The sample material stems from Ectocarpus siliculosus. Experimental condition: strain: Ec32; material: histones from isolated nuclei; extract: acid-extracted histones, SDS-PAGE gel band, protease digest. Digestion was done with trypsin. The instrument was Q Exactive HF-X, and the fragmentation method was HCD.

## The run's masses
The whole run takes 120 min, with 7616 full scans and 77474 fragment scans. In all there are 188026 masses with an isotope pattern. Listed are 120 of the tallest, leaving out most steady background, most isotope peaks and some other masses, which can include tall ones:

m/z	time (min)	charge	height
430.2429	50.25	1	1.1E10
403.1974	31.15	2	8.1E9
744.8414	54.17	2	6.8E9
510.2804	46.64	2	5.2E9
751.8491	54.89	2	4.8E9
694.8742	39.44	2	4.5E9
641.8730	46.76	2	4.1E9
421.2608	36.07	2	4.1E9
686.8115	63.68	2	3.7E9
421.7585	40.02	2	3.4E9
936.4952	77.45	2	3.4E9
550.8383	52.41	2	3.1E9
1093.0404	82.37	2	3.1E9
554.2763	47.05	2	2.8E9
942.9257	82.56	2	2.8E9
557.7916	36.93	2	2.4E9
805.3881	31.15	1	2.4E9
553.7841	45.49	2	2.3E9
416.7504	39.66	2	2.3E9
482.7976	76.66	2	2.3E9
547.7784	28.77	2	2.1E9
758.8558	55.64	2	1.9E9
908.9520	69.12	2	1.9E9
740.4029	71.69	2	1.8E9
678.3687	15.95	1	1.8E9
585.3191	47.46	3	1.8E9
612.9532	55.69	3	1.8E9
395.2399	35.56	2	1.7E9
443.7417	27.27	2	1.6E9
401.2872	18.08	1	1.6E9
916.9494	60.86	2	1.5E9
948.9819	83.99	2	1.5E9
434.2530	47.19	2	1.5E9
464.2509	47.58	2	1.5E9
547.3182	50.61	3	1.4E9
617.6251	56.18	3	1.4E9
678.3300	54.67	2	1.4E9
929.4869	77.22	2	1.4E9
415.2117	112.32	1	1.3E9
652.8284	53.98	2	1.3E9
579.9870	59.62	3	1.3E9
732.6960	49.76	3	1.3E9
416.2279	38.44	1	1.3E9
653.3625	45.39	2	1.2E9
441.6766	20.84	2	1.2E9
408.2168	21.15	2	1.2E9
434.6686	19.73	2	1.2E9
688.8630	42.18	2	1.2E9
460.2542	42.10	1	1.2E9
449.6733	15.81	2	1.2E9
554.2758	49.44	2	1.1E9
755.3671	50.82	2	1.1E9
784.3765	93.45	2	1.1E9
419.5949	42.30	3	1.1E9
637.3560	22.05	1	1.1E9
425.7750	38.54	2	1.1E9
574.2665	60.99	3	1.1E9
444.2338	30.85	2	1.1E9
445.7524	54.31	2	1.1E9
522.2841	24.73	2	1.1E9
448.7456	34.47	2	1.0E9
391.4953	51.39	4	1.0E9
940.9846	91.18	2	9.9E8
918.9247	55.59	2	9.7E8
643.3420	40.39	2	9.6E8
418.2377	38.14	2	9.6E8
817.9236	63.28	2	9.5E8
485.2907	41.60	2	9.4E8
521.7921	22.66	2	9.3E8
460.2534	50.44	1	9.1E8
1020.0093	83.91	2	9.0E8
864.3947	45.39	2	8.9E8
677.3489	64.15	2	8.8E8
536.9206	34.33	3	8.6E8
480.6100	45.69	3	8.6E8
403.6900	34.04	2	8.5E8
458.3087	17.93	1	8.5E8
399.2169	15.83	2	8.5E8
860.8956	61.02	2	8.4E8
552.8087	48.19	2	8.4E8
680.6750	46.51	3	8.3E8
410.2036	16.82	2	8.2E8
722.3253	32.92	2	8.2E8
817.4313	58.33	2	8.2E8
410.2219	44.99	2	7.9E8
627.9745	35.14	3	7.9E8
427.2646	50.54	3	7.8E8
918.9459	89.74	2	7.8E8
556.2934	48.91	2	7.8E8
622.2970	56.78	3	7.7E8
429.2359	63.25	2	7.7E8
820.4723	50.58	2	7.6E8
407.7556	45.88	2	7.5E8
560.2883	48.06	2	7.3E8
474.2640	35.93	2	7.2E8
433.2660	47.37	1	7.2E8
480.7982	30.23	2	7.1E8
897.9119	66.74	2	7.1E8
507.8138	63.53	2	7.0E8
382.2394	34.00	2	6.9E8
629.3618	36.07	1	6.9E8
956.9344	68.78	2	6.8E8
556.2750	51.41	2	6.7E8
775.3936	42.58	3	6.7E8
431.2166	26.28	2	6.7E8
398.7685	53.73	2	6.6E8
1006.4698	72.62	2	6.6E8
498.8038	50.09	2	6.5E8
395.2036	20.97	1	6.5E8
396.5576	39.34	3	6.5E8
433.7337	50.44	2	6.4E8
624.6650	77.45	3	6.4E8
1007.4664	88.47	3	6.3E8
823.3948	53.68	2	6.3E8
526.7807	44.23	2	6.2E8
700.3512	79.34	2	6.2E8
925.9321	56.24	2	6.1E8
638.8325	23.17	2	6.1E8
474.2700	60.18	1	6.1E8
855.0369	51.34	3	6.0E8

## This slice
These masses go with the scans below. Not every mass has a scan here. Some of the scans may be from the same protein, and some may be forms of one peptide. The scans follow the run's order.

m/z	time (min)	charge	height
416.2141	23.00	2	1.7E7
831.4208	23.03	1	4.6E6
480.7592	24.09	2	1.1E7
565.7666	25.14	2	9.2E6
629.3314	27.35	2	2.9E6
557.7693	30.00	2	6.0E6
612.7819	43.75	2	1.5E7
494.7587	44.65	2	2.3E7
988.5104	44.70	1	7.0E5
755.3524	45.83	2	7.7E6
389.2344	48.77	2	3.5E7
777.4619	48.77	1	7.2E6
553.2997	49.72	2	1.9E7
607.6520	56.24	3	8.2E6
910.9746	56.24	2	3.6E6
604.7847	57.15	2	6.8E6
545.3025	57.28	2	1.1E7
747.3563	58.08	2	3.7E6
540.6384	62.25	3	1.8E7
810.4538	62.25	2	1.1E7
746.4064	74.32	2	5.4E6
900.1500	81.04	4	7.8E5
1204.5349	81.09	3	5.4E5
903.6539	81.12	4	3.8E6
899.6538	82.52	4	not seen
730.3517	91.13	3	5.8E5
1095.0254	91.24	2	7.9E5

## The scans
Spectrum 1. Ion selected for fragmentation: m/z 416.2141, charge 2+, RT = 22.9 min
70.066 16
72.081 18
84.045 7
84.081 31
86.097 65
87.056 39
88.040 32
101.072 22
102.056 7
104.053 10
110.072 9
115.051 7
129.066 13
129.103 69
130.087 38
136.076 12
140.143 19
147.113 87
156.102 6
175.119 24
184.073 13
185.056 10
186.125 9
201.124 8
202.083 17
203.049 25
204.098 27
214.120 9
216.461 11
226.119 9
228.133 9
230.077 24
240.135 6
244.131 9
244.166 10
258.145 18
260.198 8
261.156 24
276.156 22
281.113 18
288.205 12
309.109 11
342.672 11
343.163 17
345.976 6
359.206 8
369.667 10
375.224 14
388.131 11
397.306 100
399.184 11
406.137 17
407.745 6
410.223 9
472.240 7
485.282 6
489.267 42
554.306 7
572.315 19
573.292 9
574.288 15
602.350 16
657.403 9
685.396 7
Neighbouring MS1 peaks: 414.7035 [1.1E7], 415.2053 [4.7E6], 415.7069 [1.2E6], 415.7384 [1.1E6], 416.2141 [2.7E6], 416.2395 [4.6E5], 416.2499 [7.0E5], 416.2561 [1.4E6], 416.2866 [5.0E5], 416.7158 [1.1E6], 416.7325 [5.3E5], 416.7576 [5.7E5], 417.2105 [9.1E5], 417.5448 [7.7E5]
Call: NDINVEK, probability 99%
Source protein: Rab8A, RAB family GTPase (Rab8A, D7G0A4)
Fragment ions: imm V 72.081 | imm E-H2O 84.045 | imm K-NH3 84.081 | imm L/I 86.097 | a(1) 87.056 | imm D 88.040 | imm E 102.056 | y(1)-H2O 129.103 | y(1)-NH3 130.087 | y(1) 147.113 | a(2) 202.083 | b(2) 230.077 | y(2)-H2O 258.145 | y(2) 276.156 | b(3) 343.163 | y(3) 375.224 | y(4)-NH3 472.240 | y(4) 489.267 | y(5) 602.350

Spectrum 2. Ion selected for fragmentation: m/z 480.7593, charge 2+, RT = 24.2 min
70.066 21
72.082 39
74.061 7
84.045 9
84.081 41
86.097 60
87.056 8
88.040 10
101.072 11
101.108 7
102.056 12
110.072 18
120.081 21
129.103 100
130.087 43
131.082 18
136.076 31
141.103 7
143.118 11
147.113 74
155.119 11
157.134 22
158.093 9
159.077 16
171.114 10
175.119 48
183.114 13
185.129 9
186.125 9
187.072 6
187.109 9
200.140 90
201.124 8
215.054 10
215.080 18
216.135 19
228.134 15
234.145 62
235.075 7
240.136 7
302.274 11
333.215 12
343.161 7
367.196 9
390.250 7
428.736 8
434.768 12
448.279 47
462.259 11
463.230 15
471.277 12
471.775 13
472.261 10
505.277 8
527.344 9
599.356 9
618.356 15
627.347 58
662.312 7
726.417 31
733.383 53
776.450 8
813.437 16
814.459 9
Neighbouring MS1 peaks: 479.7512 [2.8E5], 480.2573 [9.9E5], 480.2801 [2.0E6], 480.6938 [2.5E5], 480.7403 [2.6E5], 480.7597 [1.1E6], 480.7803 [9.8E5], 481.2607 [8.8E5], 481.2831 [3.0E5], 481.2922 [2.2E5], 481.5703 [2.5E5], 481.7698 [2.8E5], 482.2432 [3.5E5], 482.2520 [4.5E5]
Call: NIDLDSKR, probability 95%
Source protein: Rab8A, RAB family GTPase (Rab8A, D7G0A4)
Fragment ions: imm K-NH3 84.081 | imm L/I 86.097 | a(1) 87.056 | imm D 88.040 | imm K 101.108 | y(1)-NH3 158.093 | y(1) 175.119 | a(2) 200.140 | b(2) 228.134 | b(3) 343.161 | y(6)²⁺ 367.196 | y(3) 390.250 | y(4) 505.277 | y(5) 618.356 | y(6) 733.383

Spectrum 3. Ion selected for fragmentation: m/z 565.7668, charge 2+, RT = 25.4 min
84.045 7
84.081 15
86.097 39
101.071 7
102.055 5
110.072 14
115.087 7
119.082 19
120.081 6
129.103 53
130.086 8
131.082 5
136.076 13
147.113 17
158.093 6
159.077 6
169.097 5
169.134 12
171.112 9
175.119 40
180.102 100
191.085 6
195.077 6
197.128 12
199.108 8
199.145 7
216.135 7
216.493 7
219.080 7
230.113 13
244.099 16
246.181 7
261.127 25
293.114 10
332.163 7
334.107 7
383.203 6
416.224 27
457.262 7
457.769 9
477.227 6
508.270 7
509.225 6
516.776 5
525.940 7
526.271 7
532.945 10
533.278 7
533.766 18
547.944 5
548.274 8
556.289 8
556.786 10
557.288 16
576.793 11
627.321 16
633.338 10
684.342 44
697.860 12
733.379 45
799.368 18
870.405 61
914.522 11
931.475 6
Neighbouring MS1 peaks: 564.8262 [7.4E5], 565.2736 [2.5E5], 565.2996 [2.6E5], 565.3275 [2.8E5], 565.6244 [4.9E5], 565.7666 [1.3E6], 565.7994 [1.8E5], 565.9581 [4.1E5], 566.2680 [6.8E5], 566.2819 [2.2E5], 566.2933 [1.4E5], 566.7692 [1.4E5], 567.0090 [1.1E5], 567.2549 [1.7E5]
Call: LM(+15.99)ADGPNPGSR, probability 99%
Source protein: Rab8A, RAB family GTPase (Rab8A, D7G0A4)
Fragment ions: imm L/I 86.097 | y(1)-NH3 158.093 | y(1) 175.119 | b(2)-CH4SO 197.128 | b(2) 261.127 | b(3) 332.163 | int M(+15.99)AD 334.107 | y(4) 416.224 | y(10)-CH4SO²⁺ 477.227 | y(10)²⁺ 509.225 | parent-CH4SO²⁺ 533.766 | y(6) 627.321 | y(7) 684.342 | y(8) 799.368 | y(9) 870.405

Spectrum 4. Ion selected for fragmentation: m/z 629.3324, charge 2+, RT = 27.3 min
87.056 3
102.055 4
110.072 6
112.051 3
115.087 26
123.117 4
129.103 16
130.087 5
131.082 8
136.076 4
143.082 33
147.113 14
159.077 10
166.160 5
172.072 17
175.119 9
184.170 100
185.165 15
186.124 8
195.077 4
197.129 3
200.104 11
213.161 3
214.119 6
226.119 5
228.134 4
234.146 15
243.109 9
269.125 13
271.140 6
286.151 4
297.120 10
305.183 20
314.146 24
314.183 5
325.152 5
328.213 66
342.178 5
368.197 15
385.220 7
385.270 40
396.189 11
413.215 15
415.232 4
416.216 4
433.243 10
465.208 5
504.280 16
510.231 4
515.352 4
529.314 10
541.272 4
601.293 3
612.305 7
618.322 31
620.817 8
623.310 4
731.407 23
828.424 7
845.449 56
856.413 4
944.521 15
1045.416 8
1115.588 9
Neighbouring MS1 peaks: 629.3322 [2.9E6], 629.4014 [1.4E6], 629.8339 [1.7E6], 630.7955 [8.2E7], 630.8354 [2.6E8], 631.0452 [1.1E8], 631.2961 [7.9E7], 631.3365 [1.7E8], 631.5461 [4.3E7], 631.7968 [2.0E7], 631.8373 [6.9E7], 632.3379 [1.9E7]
Call: AAGNVNLNAQASK, probability 99%
Source protein: Rab8A, RAB family GTPase (Rab8A, D7G0A4)
Fragment ions: imm N 87.056 | a(2) 115.087 | y(1)-H2O 129.103 | y(1)-NH3 130.087 | int AS-CO 131.082 | b(2) 143.082 | y(1) 147.113 | int AS 159.077 | int GN 172.072 | int NV-CO 186.124 | b(3) 200.104 | int NV 214.119 | int NL 228.134 | y(2) 234.146 | int AGN 243.109 | int GNV 271.140 | a(4) 286.151 | b(4)-NH3 297.120 | y(3) 305.183 | b(4) 314.146 | int NLN 342.178 | a(5) 385.220 | b(5)-NH3 396.189 | b(5) 413.215 | y(4)-H2O 415.232 | y(4)-NH3 416.216 | y(4) 433.243 | y(5) 504.280 | b(6)-NH3 510.231 | y(6)-NH3 601.293 | y(6) 618.322 | parent-NH3²⁺ 620.817 | b(7)-NH3 623.310 | y(7) 731.407 | y(8)-NH3 828.424 | y(8) 845.449 | y(9) 944.521 | y(11) 1115.588

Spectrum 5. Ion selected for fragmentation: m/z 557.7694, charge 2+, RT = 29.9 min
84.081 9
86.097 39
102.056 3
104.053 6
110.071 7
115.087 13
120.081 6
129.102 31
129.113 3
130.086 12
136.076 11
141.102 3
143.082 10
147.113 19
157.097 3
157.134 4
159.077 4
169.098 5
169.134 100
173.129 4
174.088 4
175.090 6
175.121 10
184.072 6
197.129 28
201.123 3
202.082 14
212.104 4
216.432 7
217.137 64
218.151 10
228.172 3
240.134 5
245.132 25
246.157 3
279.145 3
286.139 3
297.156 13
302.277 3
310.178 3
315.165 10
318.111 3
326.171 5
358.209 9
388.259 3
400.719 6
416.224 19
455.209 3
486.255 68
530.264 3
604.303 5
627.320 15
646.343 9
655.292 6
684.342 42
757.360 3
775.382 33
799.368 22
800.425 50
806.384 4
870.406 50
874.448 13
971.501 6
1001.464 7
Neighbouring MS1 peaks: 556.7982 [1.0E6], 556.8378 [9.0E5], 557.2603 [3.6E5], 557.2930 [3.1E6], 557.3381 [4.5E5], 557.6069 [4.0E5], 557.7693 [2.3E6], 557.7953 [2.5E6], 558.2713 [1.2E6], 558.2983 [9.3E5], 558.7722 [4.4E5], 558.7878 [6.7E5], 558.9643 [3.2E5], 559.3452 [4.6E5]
Against scan 3, this peptide measures about 15.99 Da lighter. The peaks in common include that scan's y(1), y(4), y(6), y(7), y(8) and y(9). Moved by the same mass: scan 3's b(2) to 245.132.
Call: LMADGPNPGSR, probability 99%
Source protein: Rab8A, RAB family GTPase (Rab8A, D7G0A4)
Fragment ions: imm L/I 86.097 | imm M 104.053 | imm R 129.113 | y(1) 175.121 | a(2) 217.137 | b(2) 245.132 | int MAD 318.111 | y(4) 416.224 | y(5) 530.264 | y(6) 627.320 | y(7) 684.342 | y(8) 799.368 | y(9) 870.406
Likely also present: AAPVEEEAVAK/2 at m/z 557.29, with b(2) 143.082 | y(1) 147.113 | y(2) 218.151 | b(3) 240.134 | y(6) 646.343 | y(7) 775.382 | y(8) 874.448 | y(9) 971.501

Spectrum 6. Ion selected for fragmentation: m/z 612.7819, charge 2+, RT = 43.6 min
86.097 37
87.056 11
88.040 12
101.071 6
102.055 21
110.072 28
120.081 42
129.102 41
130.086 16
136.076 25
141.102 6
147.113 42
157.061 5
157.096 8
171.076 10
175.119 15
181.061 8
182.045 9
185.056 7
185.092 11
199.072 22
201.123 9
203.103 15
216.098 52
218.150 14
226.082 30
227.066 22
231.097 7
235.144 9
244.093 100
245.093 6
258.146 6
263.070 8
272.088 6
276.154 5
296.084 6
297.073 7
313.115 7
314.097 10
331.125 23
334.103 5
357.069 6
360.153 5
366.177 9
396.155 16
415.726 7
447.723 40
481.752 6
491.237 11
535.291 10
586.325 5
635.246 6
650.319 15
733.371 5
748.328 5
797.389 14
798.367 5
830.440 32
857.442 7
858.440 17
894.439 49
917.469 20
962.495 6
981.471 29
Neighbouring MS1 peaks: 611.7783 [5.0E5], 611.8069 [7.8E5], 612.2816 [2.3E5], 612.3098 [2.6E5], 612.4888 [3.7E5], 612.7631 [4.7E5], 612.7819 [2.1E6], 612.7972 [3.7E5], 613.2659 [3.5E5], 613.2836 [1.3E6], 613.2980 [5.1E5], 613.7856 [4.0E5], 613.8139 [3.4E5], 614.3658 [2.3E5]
Call: NESPFDM(+15.99)QIK, probability 99%
Source protein: Rab8A, RAB family GTPase (Rab8A, D7G0A4)
Fragment ions: imm L/I 86.097 | a(1) 87.056 | imm D 88.040 | imm Q 101.071 | imm E 102.055 | imm F 120.081 | y(1)-H2O 129.102 | y(1)-NH3 130.086 | y(1) 147.113 | int SP-CO 157.096 | int SP 185.092 | a(2) 216.098 | b(2)-H2O 226.082 | b(2)-NH3 227.066 | b(2) 244.093 | int DM(+15.99) 263.070 | b(3)-H2O 313.115 | b(3)-NH3 314.097 | b(3) 331.125 | int PFD 360.153 | y(7)-CH4SO²⁺ 415.726 | y(7)²⁺ 447.723 | y(8)²⁺ 491.237 | y(4) 535.291 | int PFDM(+15.99)Q 635.246 | y(5) 650.319 | int PFDM(+15.99)QI 748.328 | y(6) 797.389 | y(7)-CH4SO 830.440 | y(7) 894.439 | y(8)-CH4SO 917.469 | y(8) 981.471

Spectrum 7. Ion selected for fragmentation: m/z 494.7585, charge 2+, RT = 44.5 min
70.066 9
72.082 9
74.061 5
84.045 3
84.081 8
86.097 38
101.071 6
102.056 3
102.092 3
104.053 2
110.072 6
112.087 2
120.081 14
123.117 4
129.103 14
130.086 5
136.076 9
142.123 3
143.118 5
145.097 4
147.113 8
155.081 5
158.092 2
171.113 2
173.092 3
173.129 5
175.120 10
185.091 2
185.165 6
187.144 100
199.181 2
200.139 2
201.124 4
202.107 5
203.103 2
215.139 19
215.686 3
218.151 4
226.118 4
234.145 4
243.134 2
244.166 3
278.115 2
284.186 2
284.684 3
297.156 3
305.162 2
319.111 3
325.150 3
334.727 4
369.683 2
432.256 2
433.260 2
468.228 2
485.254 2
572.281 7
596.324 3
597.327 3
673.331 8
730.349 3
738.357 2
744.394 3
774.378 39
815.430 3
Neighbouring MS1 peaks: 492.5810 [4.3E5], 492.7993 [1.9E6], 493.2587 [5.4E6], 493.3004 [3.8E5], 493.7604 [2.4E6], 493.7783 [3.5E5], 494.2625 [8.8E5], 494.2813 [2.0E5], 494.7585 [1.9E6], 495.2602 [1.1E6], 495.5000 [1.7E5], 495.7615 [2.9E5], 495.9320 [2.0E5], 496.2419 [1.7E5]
Call: TITTSYFR, probability 99%
Source protein: Rab8A, RAB family GTPase (Rab8A, D7G0A4)
Fragment ions: a(1) 74.061 | imm L/I 86.097 | imm R-NH3 112.087 | imm F 120.081 | imm Y 136.076 | y(1)-NH3 158.092 | y(1) 175.120 | int TT-H2O 185.091 | a(2) 187.144 | int TT 203.103 | b(2) 215.139 | y(2)-NH3 305.162 | y(3)-NH3 468.228 | y(3) 485.254 | y(4) 572.281 | y(5) 673.331 | y(6) 774.378

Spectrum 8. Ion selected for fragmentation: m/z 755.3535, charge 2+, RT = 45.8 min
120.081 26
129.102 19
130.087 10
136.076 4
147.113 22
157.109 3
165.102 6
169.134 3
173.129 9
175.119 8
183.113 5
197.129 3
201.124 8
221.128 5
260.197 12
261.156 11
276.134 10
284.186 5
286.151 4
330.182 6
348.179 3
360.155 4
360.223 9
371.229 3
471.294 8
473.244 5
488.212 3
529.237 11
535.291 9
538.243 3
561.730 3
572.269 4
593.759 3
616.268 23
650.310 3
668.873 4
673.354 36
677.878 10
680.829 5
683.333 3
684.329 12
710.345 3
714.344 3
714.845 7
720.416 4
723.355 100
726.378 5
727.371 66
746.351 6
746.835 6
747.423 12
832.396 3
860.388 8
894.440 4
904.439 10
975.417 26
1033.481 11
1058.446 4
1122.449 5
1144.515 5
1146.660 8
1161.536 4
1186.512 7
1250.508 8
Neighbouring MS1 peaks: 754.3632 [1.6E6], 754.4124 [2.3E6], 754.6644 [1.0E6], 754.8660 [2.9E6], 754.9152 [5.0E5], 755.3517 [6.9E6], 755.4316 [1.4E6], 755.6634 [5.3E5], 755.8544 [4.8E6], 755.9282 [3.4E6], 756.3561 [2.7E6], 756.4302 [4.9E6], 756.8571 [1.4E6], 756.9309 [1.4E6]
Relative to scan 6, this peptide measures about 285.14 Da heavier. Shared peaks include scan 6's y(1), y(4) and y(7). Shifted by that mass: that scan's b(2) to 529.237 (b(4) here), b(3) to 616.268 (b(5) here).
Call: (+42.01)-SRNESPFDM(+15.99)QIK, probability 99%
Source protein: Rab8A, RAB family GTPase (Rab8A, D7G0A4)
Fragment ions: imm F 120.081 | y(1)-H2O 129.102 | y(1)-NH3 130.087 | y(1) 147.113 | y(2) 260.197 | b(2) 286.151 | int PFD 360.155 | y(3)-NH3 371.229 | y(4)-CH4SO 471.294 | b(8)²⁺ 488.212 | b(4) 529.237 | y(4) 535.291 | b(9)²⁺ 561.730 | b(5) 616.268 | parent-CH4SO²⁺ 723.355 | parent-H2O²⁺ 746.351 | parent-NH3²⁺ 746.835 | a(7) 832.396 | b(7) 860.388 | y(7) 894.440 | b(8) 975.417 | b(9) 1122.449 | b(10)-CH4SO 1186.512 | b(10) 1250.508
Likely also present: VTFQESDNDIVNK/2 at m/z 754.87, with b(2) 201.124 | y(2) 261.156 | y(3) 360.223 | y(8) 904.439 | y(9) 1033.481 | y(10) 1161.536

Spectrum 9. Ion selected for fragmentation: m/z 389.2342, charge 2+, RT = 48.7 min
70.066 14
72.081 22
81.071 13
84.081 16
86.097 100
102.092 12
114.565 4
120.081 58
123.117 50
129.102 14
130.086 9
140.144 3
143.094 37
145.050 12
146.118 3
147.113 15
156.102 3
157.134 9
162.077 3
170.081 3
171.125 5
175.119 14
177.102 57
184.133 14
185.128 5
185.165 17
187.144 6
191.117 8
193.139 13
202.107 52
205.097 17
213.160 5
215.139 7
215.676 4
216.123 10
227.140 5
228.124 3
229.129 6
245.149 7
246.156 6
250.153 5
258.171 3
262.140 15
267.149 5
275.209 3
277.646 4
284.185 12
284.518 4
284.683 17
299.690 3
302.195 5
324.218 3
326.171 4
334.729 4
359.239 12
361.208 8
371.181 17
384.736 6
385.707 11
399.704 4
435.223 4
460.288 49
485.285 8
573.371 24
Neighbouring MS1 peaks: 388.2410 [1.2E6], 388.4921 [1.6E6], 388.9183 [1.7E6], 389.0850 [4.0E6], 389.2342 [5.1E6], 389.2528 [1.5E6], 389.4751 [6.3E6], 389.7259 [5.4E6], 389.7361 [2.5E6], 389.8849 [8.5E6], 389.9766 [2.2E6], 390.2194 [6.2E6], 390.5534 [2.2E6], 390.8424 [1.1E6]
Call: GFITIAR, probability 85%
Source protein: Rab8A, RAB family GTPase (Rab8A, D7G0A4)
Fragment ions: imm L/I 86.097 | imm F 120.081 | y(1) 175.119 | a(2) 177.102 | b(2) 205.097 | y(2)-NH3 229.129 | y(2) 246.156 | y(3) 359.239 | y(4) 460.288 | y(5) 573.371

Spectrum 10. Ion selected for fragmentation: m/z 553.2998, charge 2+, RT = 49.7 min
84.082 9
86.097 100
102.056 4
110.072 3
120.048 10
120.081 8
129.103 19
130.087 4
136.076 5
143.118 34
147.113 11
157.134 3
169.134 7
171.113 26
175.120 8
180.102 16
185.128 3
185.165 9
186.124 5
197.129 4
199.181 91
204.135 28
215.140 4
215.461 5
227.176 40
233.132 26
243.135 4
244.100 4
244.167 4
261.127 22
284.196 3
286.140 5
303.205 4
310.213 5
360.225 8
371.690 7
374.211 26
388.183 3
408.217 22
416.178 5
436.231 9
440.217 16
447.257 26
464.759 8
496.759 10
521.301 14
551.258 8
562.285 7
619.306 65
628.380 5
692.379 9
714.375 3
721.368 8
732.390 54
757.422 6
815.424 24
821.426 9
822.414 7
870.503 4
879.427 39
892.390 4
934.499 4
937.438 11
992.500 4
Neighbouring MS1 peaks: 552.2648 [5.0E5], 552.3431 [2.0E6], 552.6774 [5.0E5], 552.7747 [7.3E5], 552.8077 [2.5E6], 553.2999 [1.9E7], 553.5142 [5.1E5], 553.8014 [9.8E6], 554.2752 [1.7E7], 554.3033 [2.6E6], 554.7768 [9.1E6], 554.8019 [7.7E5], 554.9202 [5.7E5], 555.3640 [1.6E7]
Call: LLM(+15.99)IGDSGVGK, probability 95%; else LLM(+15.99)LGDSGVGK, probability 5%
The I/L forms fit the peaks equally well.
Source protein: Rab8A, RAB family GTPase (Rab8A, D7G0A4)
Fragment ions under the best match: imm K-NH3 84.082 | imm L/I 86.097 | y(1)-H2O 129.103 | y(1)-NH3 130.087 | y(1) 147.113 | y(2)-H2O 186.124 | a(2) 199.181 | y(2) 204.135 | b(2) 227.176 | int LM(+15.99)-CO 233.132 | int LM(+15.99) 261.127 | int IGD 286.140 | y(3) 303.205 | b(3)-CH4SO 310.213 | y(4) 360.225 | b(3) 374.211 | y(9)-CH4SO²⁺ 408.217 | y(9)²⁺ 440.217 | y(5) 447.257 | y(10)-CH4SO²⁺ 464.759 | y(10)²⁺ 496.759 | parent-CH4SO²⁺ 521.301 | y(6) 562.285 | y(7) 619.306 | y(8)-H2O 714.375 | y(8) 732.390 | y(9)-CH4SO 815.424 | y(9) 879.427
Likely also present: VALESM(+15.99)VLAR/2 at m/z 552.81, with b(2) 171.113 | y(1) 175.120 | b(3) 284.196 | y(6) 692.379 | y(7) 821.426 | y(8) 934.499

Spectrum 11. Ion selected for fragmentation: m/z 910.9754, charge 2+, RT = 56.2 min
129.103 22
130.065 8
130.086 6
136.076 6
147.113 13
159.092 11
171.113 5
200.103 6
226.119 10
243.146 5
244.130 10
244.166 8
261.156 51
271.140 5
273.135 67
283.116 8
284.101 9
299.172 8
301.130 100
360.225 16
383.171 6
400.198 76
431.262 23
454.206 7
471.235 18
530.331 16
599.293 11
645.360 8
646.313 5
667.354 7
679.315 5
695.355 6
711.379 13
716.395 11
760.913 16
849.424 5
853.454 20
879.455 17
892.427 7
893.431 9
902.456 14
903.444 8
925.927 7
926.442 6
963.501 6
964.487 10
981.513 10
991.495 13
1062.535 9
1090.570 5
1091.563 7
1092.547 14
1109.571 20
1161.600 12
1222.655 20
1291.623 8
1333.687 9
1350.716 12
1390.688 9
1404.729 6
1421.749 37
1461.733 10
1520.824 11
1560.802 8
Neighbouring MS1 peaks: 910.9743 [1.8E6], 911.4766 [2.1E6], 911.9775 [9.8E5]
Call: NWVAQIQQHADVAVNK, probability 99%
Source protein: Rab8A, RAB family GTPase (Rab8A, D7G0A4)
Fragment ions: y(1)-H2O 129.103 | y(1)-NH3 130.086 | y(1) 147.113 | imm W 159.092 | int VA 171.113 | int AQ 200.103 | y(2)-H2O 243.146 | y(2)-NH3 244.130 | y(2) 261.156 | a(2) 273.135 | b(2)-H2O 283.116 | b(2)-NH3 284.101 | int VAQ 299.172 | b(2) 301.130 | y(3) 360.225 | b(3)-NH3 383.171 | b(3) 400.198 | y(4) 431.262 | b(4)-NH3 454.206 | b(4) 471.235 | y(5) 530.331 | b(5) 599.293 | y(6) 645.360 | b(11)²⁺ 646.313 | y(12)-NH3²⁺ 667.354 | b(6)-NH3 695.355 | y(13)²⁺ 711.379 | y(7) 716.395 | y(14)²⁺ 760.913 | y(8) 853.454 | parent-NH3²⁺ 902.456 | y(9)-H2O 963.501 | y(9)-NH3 964.487 | y(9) 981.513 | y(10)-H2O 1091.563 | y(10)-NH3 1092.547 | y(10) 1109.571 | y(11) 1222.655 | b(11) 1291.623 | y(12)-NH3 1333.687 | y(12) 1350.716 | b(12) 1390.688 | y(13)-NH3 1404.729 | y(13) 1421.749 | b(13) 1461.733 | y(14) 1520.824 | b(14) 1560.802

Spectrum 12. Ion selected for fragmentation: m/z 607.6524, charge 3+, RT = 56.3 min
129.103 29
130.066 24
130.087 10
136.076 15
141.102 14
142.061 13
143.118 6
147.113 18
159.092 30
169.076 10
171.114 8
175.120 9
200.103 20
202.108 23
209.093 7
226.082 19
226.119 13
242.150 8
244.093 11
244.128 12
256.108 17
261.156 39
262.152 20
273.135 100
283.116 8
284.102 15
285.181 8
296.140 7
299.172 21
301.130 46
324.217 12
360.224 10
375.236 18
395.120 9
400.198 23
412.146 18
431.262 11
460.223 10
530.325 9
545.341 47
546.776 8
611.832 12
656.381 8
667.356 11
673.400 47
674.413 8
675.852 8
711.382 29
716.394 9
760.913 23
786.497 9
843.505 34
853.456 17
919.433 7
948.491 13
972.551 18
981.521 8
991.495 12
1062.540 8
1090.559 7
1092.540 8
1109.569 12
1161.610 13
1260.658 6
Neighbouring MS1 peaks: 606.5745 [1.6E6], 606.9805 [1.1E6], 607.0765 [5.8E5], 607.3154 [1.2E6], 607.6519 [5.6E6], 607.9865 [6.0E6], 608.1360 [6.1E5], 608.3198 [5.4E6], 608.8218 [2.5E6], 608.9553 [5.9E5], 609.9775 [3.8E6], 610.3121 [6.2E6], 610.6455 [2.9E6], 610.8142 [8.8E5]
The same neutral mass as scan 11, at another charge and at about the same time. Recurring here: scan 11's y(3), y(4), y(5), y(7), y(8), y(10), y(13)²⁺ and y(14)²⁺.
Call: NWVAQIQQHADVAVNK, probability 99%
Source protein: Rab8A, RAB family GTPase (Rab8A, D7G0A4)
Fragment ions: y(1)-H2O 129.103 | y(1)-NH3 130.087 | int VA-CO 143.118 | y(1) 147.113 | imm W 159.092 | int VA 171.114 | int AQ 200.103 | int QI 242.150 | y(2)-NH3 244.128 | y(2) 261.156 | a(2) 273.135 | b(2)-H2O 283.116 | b(2)-NH3 284.102 | int VAQ 299.172 | b(2) 301.130 | y(3) 360.224 | b(3) 400.198 | y(4) 431.262 | y(5) 530.325 | y(10)-NH3²⁺ 546.776 | y(11)²⁺ 611.832 | y(13)²⁺ 711.382 | y(7) 716.394 | y(14)²⁺ 760.913 | y(8) 853.456 | y(10)-NH3 1092.540 | y(10) 1109.569

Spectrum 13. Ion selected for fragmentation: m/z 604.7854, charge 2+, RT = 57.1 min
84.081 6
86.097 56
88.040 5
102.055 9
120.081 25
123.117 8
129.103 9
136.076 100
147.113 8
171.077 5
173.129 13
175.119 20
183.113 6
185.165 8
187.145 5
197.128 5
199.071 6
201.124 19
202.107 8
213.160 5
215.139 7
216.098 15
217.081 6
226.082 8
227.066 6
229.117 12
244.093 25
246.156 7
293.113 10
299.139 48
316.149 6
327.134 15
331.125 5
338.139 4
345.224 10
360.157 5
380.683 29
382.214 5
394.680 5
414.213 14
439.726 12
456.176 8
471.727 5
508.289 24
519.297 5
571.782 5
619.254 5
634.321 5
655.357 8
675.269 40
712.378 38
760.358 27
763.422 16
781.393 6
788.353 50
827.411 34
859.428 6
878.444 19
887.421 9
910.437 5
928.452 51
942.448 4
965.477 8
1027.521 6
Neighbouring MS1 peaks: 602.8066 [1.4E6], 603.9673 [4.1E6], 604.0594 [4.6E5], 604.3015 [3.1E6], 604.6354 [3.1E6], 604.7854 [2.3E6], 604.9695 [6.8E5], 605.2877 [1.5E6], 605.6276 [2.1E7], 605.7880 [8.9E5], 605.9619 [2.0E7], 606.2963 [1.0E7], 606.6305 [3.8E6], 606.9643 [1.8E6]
Relative to scan 6, this peptide measures about 15.99 Da lighter. Shared peaks include scan 6's b(2), b(3) and y(1). Moved by the same mass, divided by the ion's charge: scan 6's y(4) to 519.297, y(5) to 634.321, y(6) to 781.393, y(7) to 878.444, y(7)²⁺ to 439.726.
Call: NESPFDMQIK, probability 99%
Source protein: Rab8A, RAB family GTPase (Rab8A, D7G0A4)
Fragment ions: imm K-NH3 84.081 | imm L/I 86.097 | imm D 88.040 | imm E 102.055 | imm F 120.081 | y(1)-H2O 129.103 | y(1) 147.113 | a(2) 216.098 | b(2)-H2O 226.082 | b(2)-NH3 227.066 | b(2) 244.093 | b(3) 331.125 | int PFD 360.157 | y(7)²⁺ 439.726 | y(4) 519.297 | int PFDMQ 619.254 | y(5) 634.321 | y(6) 781.393 | y(7) 878.444 | y(8) 965.477

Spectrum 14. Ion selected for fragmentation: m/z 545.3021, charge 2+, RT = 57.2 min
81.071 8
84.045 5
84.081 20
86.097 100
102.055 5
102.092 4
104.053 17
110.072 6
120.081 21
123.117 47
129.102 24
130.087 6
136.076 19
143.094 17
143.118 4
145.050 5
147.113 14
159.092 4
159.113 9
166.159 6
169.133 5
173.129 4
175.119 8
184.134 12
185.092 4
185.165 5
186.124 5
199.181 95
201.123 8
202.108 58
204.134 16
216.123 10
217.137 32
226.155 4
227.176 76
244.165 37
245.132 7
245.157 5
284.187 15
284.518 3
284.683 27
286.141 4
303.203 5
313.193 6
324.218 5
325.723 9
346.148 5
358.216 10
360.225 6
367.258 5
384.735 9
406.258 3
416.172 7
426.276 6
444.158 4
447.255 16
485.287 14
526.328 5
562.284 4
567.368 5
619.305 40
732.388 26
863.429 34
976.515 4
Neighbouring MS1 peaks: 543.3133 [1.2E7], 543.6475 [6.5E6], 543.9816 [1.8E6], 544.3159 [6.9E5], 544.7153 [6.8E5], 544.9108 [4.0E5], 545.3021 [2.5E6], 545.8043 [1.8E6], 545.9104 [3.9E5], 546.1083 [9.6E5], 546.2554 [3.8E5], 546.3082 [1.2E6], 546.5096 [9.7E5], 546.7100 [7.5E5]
Relative to scan 10, the neutral mass is about 16.00 Da lighter. The peaks in common include scan 10's y(1), y(2), y(3), y(4), y(5), y(6), y(7) and y(8). Moved by the same mass: that scan's b(3) to 358.216, y(9) to 863.429.
Call: LLMIGDSGVGK, probability 95%; else LLMLGDSGVGK, probability 5%
The I/L forms fit the peaks equally well.
Source protein: Rab8A, RAB family GTPase (Rab8A, D7G0A4)
Fragment ions under the best match: imm K-NH3 84.081 | imm L/I 86.097 | imm M 104.053 | y(1)-H2O 129.102 | y(1)-NH3 130.087 | y(1) 147.113 | y(2)-H2O 186.124 | a(2) 199.181 | y(2) 204.134 | int LM-CO 217.137 | b(2) 227.176 | int LM 245.132 | int IGD 286.141 | y(3) 303.203 | b(3) 358.216 | y(4) 360.225 | y(5) 447.255 | y(6) 562.284 | y(7) 619.305 | y(8) 732.388 | y(9) 863.429 | y(10) 976.515

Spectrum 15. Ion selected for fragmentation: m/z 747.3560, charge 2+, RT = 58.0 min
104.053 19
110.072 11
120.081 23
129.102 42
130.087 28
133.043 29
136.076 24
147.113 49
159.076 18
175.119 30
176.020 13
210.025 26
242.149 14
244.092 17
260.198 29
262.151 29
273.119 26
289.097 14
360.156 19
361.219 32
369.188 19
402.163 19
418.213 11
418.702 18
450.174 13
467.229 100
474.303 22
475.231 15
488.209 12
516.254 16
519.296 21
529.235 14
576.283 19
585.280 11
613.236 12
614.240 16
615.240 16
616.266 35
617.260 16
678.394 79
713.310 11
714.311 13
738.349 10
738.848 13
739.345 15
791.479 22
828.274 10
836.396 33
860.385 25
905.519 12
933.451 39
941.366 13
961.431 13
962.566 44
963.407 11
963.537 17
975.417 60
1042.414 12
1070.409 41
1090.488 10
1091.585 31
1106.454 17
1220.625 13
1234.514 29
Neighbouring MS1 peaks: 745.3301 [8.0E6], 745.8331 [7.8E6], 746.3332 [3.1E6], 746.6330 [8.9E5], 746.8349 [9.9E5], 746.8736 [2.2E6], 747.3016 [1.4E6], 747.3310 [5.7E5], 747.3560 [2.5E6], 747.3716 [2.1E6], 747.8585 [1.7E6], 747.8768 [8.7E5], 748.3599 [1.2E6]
Relative to scan 8, the neutral mass is about 16.00 Da lighter. The peaks in common include that scan's b(4), b(5), b(7), b(8), b(8)²⁺, y(1) and y(2). Moved by the same mass: scan 8's b(9) to 1106.454, b(10) to 1234.514, y(4) to 519.296.
Call: (+42.01)-SRNESPFDMQIK, probability 99%
Source protein: Rab8A, RAB family GTPase (Rab8A, D7G0A4)
Fragment ions: imm M 104.053 | imm F 120.081 | y(1)-H2O 129.102 | y(1)-NH3 130.087 | y(1) 147.113 | y(2) 260.198 | int PFD 360.156 | b(8)²⁺ 488.209 | y(4) 519.296 | b(4) 529.235 | b(5) 616.266 | b(6) 713.310 | parent-H2O²⁺ 738.349 | parent-NH3²⁺ 738.848 | parent-NH3²⁺ iso1 739.345 | b(7) 860.385 | b(8) 975.417 | b(9) 1106.454 | b(10) 1234.514
Likely also present: TGNEEGNIGFIVSR/2 at m/z 746.87, with b(2) 159.076 | y(1) 175.119 | y(2) 262.151 | b(3) 273.119 | y(3) 361.219 | b(4) 402.163 | y(4) 474.303 | y(6) 678.394 | y(7) 791.479 | y(8) 905.519 | y(10) 1091.585 | y(11) 1220.625

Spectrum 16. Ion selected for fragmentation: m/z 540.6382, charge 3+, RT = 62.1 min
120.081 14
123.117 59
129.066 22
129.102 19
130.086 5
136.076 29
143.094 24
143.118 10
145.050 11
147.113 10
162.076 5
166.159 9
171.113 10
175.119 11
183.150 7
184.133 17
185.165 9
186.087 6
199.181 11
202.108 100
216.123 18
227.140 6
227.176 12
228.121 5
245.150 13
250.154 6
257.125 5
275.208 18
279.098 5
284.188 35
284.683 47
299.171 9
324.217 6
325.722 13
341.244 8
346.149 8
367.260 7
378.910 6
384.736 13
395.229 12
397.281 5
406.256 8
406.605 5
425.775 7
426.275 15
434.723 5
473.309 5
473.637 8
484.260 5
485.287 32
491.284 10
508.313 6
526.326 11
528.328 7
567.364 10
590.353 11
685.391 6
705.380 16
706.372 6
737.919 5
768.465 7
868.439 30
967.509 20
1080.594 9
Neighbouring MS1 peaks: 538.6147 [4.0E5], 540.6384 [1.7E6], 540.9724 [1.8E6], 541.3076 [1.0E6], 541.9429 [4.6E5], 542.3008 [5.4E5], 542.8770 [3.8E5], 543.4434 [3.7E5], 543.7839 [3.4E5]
Call: GAQGILLVYDVTDKK, probability 99%
Source protein: Rab8A, RAB family GTPase (Rab8A, D7G0A4)
Fragment ions: b(2) 129.066 | y(1)-H2O 129.102 | y(1)-NH3 130.086 | imm Y 136.076 | y(1) 147.113 | b(3) 257.125 | y(2) 275.208 | int QGI 299.171 | int GILL 397.281 | y(7)²⁺ 434.723 | y(8)²⁺ 484.260 | y(4) 491.284 | y(5) 590.353 | y(6) 705.380 | y(13)-NH3²⁺ 737.919 | y(7) 868.439 | y(8) 967.509 | y(9) 1080.594

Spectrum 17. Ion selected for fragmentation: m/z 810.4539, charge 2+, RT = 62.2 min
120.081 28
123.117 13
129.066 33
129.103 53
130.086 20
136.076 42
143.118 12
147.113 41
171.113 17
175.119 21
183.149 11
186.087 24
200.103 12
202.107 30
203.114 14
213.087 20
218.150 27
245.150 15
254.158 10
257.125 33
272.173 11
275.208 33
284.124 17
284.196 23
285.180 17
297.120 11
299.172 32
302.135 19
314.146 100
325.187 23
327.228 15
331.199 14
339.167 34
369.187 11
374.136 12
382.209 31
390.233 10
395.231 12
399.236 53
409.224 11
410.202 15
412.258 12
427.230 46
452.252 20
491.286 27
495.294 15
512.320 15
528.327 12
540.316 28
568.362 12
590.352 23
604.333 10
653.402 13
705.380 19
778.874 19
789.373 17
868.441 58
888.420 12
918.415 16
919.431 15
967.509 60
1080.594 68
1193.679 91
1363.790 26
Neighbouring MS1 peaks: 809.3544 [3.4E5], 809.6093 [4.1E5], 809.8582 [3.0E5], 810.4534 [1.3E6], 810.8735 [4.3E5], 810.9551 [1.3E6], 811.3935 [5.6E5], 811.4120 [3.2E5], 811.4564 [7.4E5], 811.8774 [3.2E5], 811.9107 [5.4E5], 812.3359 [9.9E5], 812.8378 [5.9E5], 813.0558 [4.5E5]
The same neutral mass as scan 16, at another charge and at about the same time. Shared peaks include scan 16's y(1), y(2), y(4), y(5), y(6), y(7), y(8) and y(9).
Call: GAQGILLVYDVTDKK, probability 99%
Source protein: Rab8A, RAB family GTPase (Rab8A, D7G0A4)
Fragment ions: b(2) 129.066 | y(1)-H2O 129.103 | y(1)-NH3 130.086 | imm Y 136.076 | int GI-CO 143.118 | y(1) 147.113 | int GI 171.113 | int QG 186.087 | int AQ 200.103 | b(3) 257.125 | y(2) 275.208 | int GIL 284.196 | b(4)-NH3 297.120 | int QGI 299.172 | b(4) 314.146 | y(3) 390.233 | a(5) 399.236 | b(5)-H2O 409.224 | b(5)-NH3 410.202 | int QGIL 412.258 | b(5) 427.230 | y(4) 491.286 | a(6) 512.320 | b(6) 540.316 | y(5) 590.352 | b(7) 653.402 | y(6) 705.380 | y(7) 868.441 | y(8) 967.509 | y(9) 1080.594 | y(10) 1193.679 | y(12) 1363.790

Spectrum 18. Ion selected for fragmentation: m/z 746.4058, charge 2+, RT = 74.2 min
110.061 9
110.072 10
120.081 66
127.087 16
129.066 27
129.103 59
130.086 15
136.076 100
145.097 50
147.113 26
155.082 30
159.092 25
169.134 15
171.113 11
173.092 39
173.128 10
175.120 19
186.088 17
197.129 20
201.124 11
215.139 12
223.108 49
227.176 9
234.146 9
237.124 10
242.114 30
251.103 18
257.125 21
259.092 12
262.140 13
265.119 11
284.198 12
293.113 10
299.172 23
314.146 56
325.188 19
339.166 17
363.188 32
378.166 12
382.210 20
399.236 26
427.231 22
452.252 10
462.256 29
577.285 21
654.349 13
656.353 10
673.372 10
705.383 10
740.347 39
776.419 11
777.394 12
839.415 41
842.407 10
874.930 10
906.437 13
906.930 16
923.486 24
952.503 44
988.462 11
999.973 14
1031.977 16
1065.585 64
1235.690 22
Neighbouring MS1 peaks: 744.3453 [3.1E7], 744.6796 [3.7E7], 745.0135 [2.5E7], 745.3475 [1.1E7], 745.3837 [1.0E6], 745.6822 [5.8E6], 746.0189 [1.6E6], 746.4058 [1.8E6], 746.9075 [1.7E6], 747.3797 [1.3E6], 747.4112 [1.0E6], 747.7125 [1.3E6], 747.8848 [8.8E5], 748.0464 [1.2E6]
Against scan 16, this peptide measures about 128.10 Da lighter. The peaks in common include that scan's b(2), b(3) and y(1). Moved by the same mass: scan 16's y(4) to 363.188 (y(3) here), y(5) to 462.256 (y(4) here), y(6) to 577.285 (y(5) here), y(7) to 740.347 (y(6) here), y(8) to 839.415 (y(7) here).
Call: GAQGILLVYDVTDK, probability 99%
Source protein: Rab8A, RAB family GTPase (Rab8A, D7G0A4)
Fragment ions: b(2) 129.066 | y(1)-H2O 129.103 | y(1)-NH3 130.086 | imm Y 136.076 | y(1) 147.113 | b(3) 257.125 | y(2) 262.140 | int GIL 284.198 | int QGI 299.172 | b(4) 314.146 | y(3) 363.188 | int VYD 378.166 | a(5) 399.236 | b(5) 427.231 | y(4) 462.256 | y(5) 577.285 | y(12)-H2O²⁺ 673.372 | y(6) 740.347 | y(7) 839.415 | y(8) 952.503 | y(9) 1065.585 | y(11) 1235.690

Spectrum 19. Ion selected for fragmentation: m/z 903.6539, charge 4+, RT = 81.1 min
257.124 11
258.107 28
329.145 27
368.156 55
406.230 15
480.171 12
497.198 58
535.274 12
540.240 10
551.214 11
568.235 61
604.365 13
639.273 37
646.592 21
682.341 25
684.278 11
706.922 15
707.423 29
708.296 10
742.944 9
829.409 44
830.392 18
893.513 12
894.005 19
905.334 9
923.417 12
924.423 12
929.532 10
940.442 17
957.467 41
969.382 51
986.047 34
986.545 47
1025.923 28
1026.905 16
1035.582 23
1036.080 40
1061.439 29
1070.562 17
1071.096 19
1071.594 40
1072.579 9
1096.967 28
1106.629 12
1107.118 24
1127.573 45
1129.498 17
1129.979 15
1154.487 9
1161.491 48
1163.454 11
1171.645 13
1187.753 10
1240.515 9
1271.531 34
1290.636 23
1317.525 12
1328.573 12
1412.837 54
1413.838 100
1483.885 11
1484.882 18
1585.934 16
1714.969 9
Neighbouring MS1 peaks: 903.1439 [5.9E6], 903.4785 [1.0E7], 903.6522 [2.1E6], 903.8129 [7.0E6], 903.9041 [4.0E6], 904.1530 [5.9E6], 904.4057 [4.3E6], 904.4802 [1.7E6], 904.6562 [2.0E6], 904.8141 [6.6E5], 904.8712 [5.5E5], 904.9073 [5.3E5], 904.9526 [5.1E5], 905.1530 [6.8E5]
Call: unassigned

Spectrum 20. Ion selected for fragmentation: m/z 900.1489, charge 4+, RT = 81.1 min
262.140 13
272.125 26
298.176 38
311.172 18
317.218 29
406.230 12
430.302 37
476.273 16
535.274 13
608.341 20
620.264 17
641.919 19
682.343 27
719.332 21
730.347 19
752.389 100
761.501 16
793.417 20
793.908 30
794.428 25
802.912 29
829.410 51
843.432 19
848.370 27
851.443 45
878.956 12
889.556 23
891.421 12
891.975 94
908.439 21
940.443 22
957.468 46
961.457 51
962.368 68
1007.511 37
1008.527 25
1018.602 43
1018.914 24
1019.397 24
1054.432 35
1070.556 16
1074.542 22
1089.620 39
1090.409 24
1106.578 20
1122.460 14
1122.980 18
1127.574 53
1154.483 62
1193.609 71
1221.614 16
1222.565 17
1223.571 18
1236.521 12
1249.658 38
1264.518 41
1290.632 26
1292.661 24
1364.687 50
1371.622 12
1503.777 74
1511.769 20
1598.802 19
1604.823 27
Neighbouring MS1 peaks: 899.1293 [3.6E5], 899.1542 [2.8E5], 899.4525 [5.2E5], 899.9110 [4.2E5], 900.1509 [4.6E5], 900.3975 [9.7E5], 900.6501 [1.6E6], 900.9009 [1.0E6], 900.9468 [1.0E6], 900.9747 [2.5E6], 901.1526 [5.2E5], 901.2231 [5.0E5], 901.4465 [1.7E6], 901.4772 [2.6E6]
Call: C(+57.02)DM(+15.99)DEDREVSREEGAQLAAEYGIQFFETSAK, probability 90%
Source protein: Rab8A, RAB family GTPase (Rab8A, D7G0A4)
Fragment ions: int AAE 272.125 | y(4) 406.230 | y(5) 535.274 | b(16)³⁺ 641.919 | y(6) 682.343 | y(7) 829.410 | y(8)-NH3 940.443 | y(8) 957.468 | b(16)²⁺ 962.368 | b(17)²⁺ 1018.914 | b(18)²⁺ 1054.432 | y(9) 1070.556 | y(10) 1127.574 | b(20)²⁺ 1154.483 | b(22)²⁺ 1264.518 | y(11) 1290.632
Likely also present: TTSFDC(+57.02)AEQFAIIVAK/2 at m/z 900.94, with y(3) 317.218 | y(4) 430.302 | y(8) 889.556 | y(11) 1249.658 | y(12) 1364.687

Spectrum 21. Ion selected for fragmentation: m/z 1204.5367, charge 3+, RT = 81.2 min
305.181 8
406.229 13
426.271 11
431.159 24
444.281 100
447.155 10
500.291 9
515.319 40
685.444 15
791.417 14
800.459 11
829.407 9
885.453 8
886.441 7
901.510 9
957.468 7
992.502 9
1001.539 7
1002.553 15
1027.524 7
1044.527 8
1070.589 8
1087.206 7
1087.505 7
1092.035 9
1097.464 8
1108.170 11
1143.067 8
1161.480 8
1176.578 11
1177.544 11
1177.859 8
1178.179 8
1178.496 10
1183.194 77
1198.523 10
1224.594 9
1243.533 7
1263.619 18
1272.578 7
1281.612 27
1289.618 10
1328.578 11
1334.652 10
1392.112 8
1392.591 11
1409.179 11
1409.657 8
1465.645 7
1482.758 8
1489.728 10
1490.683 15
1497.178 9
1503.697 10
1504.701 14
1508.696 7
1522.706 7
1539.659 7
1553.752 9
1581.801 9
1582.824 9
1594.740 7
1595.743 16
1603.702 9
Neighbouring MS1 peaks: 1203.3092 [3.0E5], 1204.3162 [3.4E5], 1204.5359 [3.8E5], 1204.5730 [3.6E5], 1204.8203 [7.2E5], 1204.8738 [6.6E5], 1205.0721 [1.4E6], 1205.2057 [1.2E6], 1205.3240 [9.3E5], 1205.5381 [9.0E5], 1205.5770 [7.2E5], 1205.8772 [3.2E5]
Call: unidentified

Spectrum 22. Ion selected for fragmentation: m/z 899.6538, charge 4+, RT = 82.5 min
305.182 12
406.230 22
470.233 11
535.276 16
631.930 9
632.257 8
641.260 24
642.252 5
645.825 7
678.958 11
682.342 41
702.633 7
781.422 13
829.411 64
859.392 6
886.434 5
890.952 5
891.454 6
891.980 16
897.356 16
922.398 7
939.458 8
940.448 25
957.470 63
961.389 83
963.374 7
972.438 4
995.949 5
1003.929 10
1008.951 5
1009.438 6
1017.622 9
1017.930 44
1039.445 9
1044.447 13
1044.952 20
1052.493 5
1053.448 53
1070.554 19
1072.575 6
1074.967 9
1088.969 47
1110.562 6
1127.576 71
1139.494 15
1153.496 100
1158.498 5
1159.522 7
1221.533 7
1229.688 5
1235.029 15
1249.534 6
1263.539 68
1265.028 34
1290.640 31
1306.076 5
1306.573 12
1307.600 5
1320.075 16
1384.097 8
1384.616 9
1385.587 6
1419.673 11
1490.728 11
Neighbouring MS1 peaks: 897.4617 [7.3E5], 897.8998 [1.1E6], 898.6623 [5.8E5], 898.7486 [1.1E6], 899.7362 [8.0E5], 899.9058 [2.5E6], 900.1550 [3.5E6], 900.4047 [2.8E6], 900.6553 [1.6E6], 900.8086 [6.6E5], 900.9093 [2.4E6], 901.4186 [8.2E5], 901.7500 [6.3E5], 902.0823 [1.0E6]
Call: no confident match

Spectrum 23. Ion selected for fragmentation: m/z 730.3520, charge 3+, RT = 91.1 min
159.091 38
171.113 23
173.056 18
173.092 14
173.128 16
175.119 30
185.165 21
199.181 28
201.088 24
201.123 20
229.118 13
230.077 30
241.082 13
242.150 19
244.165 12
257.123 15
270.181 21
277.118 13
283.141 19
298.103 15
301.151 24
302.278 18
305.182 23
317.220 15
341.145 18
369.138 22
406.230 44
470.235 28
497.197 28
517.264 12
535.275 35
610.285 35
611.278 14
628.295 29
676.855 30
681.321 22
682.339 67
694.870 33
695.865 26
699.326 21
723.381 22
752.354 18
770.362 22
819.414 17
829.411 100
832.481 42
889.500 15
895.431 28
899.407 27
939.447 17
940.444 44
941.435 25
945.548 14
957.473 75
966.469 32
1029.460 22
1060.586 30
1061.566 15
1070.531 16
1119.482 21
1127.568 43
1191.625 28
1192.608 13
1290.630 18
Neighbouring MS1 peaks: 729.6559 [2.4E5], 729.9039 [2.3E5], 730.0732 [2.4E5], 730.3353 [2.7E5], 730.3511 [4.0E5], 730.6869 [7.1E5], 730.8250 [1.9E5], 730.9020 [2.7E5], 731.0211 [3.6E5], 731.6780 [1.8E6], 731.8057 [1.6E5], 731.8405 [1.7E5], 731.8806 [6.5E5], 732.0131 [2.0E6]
Compared with scan 20, the neutral mass is about 1408.53 Da lighter. Shared peaks include that scan's y(4), y(5), y(6), y(7), y(8), y(10) and y(11).
Call: EEGAQLAAEYGIQFFETSAK, probability 99%
Source protein: Rab8A, RAB family GTPase (Rab8A, D7G0A4)
Fragment ions: int GI 171.113 | int AE-CO 173.092 | int AE 201.088 | y(2)-NH3 201.123 | b(2)-H2O 241.082 | int QL 242.150 | int GAQ 257.123 | int FE 277.118 | b(3)-H2O 298.103 | y(3) 305.182 | b(4)-H2O 369.138 | y(4) 406.230 | y(8)-H2O²⁺ 470.235 | b(5)-H2O 497.197 | y(5)-H2O 517.264 | y(5) 535.275 | b(6)-H2O 610.285 | b(6)-NH3 611.278 | b(6) 628.295 | b(7)-H2O 681.321 | y(6) 682.339 | b(7) 699.326 | b(8)-H2O 752.354 | b(8) 770.362 | y(7) 829.411 | b(9) 899.407 | y(8)-H2O 939.447 | y(8)-NH3 940.444 | y(8) 957.473 | y(9) 1070.531 | b(11) 1119.482 | y(10) 1127.568 | y(11) 1290.630

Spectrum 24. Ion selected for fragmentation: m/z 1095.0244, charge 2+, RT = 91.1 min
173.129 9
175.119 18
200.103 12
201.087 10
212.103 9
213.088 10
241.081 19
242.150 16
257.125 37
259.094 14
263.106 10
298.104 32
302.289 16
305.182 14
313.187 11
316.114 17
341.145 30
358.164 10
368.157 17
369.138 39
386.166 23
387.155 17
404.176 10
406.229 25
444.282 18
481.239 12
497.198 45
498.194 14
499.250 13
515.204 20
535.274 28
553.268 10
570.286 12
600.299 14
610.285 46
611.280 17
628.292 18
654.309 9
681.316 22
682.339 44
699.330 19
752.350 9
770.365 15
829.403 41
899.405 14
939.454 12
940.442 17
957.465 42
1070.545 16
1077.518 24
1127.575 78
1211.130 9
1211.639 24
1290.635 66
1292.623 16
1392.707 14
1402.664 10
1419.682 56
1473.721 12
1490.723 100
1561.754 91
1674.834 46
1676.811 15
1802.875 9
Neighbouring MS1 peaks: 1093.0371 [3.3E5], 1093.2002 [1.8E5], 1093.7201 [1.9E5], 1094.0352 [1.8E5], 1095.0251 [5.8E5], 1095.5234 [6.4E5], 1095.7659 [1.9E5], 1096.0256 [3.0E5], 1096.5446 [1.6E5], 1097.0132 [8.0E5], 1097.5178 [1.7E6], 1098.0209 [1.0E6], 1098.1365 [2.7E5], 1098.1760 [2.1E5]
The same neutral mass as scan 23, in a different charge state and at about the same time. The peaks in common include that scan's y(4), y(5), y(6), y(7), y(8), y(9), y(10) and y(11).
Call: EEGAQLAAEYGIQFFETSAK, probability 99%
Source protein: Rab8A, RAB family GTPase (Rab8A, D7G0A4)
Fragment ions: int AQ 200.103 | int AE 201.087 | b(2)-H2O 241.081 | int QL 242.150 | int GAQ 257.125 | b(2) 259.094 | b(3)-H2O 298.104 | y(3) 305.182 | int AQL 313.187 | b(3) 316.114 | b(4)-H2O 369.138 | int EGAQ 386.166 | b(4) 387.155 | y(4) 406.229 | b(5)-H2O 497.198 | b(5) 515.204 | y(5) 535.274 | a(6) 600.299 | b(6)-H2O 610.285 | b(6) 628.292 | b(7)-H2O 681.316 | y(6) 682.339 | b(7) 699.330 | b(8)-H2O 752.350 | b(8) 770.365 | y(7) 829.403 | b(9) 899.405 | y(8)-H2O 939.454 | y(8)-NH3 940.442 | y(8) 957.465 | y(9) 1070.545 | y(10) 1127.575 | y(11) 1290.635 | y(12)-NH3 1402.664 | y(12) 1419.682 | y(13) 1490.723 | y(14) 1561.754 | y(15) 1674.834 | y(16) 1802.875

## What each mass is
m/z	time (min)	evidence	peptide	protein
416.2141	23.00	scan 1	NDINVEK	Rab8A
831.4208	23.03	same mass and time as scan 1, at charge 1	NDINVEK	Rab8A
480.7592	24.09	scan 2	NIDLDSKR	Rab8A
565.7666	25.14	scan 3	LM(+15.99)ADGPNPGSR	Rab8A
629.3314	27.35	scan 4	AAGNVNLNAQASK	Rab8A
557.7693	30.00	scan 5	LMADGPNPGSR	Rab8A
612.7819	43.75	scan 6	NESPFDM(+15.99)QIK	Rab8A
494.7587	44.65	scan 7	TITTSYFR	Rab8A
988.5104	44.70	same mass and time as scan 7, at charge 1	TITTSYFR	Rab8A
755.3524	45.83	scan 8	(+42.01)-SRNESPFDM(+15.99)QIK	Rab8A
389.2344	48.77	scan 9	GFITIAR	Rab8A
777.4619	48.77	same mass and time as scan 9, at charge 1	GFITIAR	Rab8A
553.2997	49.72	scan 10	LLM(+15.99)IGDSGVGK	Rab8A
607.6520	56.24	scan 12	NWVAQIQQHADVAVNK	Rab8A
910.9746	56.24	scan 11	NWVAQIQQHADVAVNK	Rab8A
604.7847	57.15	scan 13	NESPFDMQIK	Rab8A
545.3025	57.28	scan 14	LLMIGDSGVGK	Rab8A
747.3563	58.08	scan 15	(+42.01)-SRNESPFDMQIK	Rab8A
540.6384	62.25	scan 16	GAQGILLVYDVTDKK	Rab8A
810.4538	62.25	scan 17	GAQGILLVYDVTDKK	Rab8A
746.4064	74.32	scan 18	GAQGILLVYDVTDK	Rab8A
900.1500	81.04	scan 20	C(+57.02)DM(+15.99)DEDREVSREEGAQLAAEYGIQFFETSAK	Rab8A
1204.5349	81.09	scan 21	not assigned	-
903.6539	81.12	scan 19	not assigned	-
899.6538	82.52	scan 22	not assigned	-
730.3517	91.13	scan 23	EEGAQLAAEYGIQFFETSAK	Rab8A
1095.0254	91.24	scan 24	EEGAQLAAEYGIQFFETSAK	Rab8A

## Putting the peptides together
- Scans 1, 2, 3, 4, 5, 6, 7, 8, 9, 10, 11, 12, 13, 14, 15, 16, 17, 18, 20, 23 and 24: 14 peptides of Rab8A, RAB family GTPase (Rab8A, D7G0A4). These scans cover residues 2-24, 52-59, 75-97, 104-119, 126-170 and 176-199 of its 205 residues.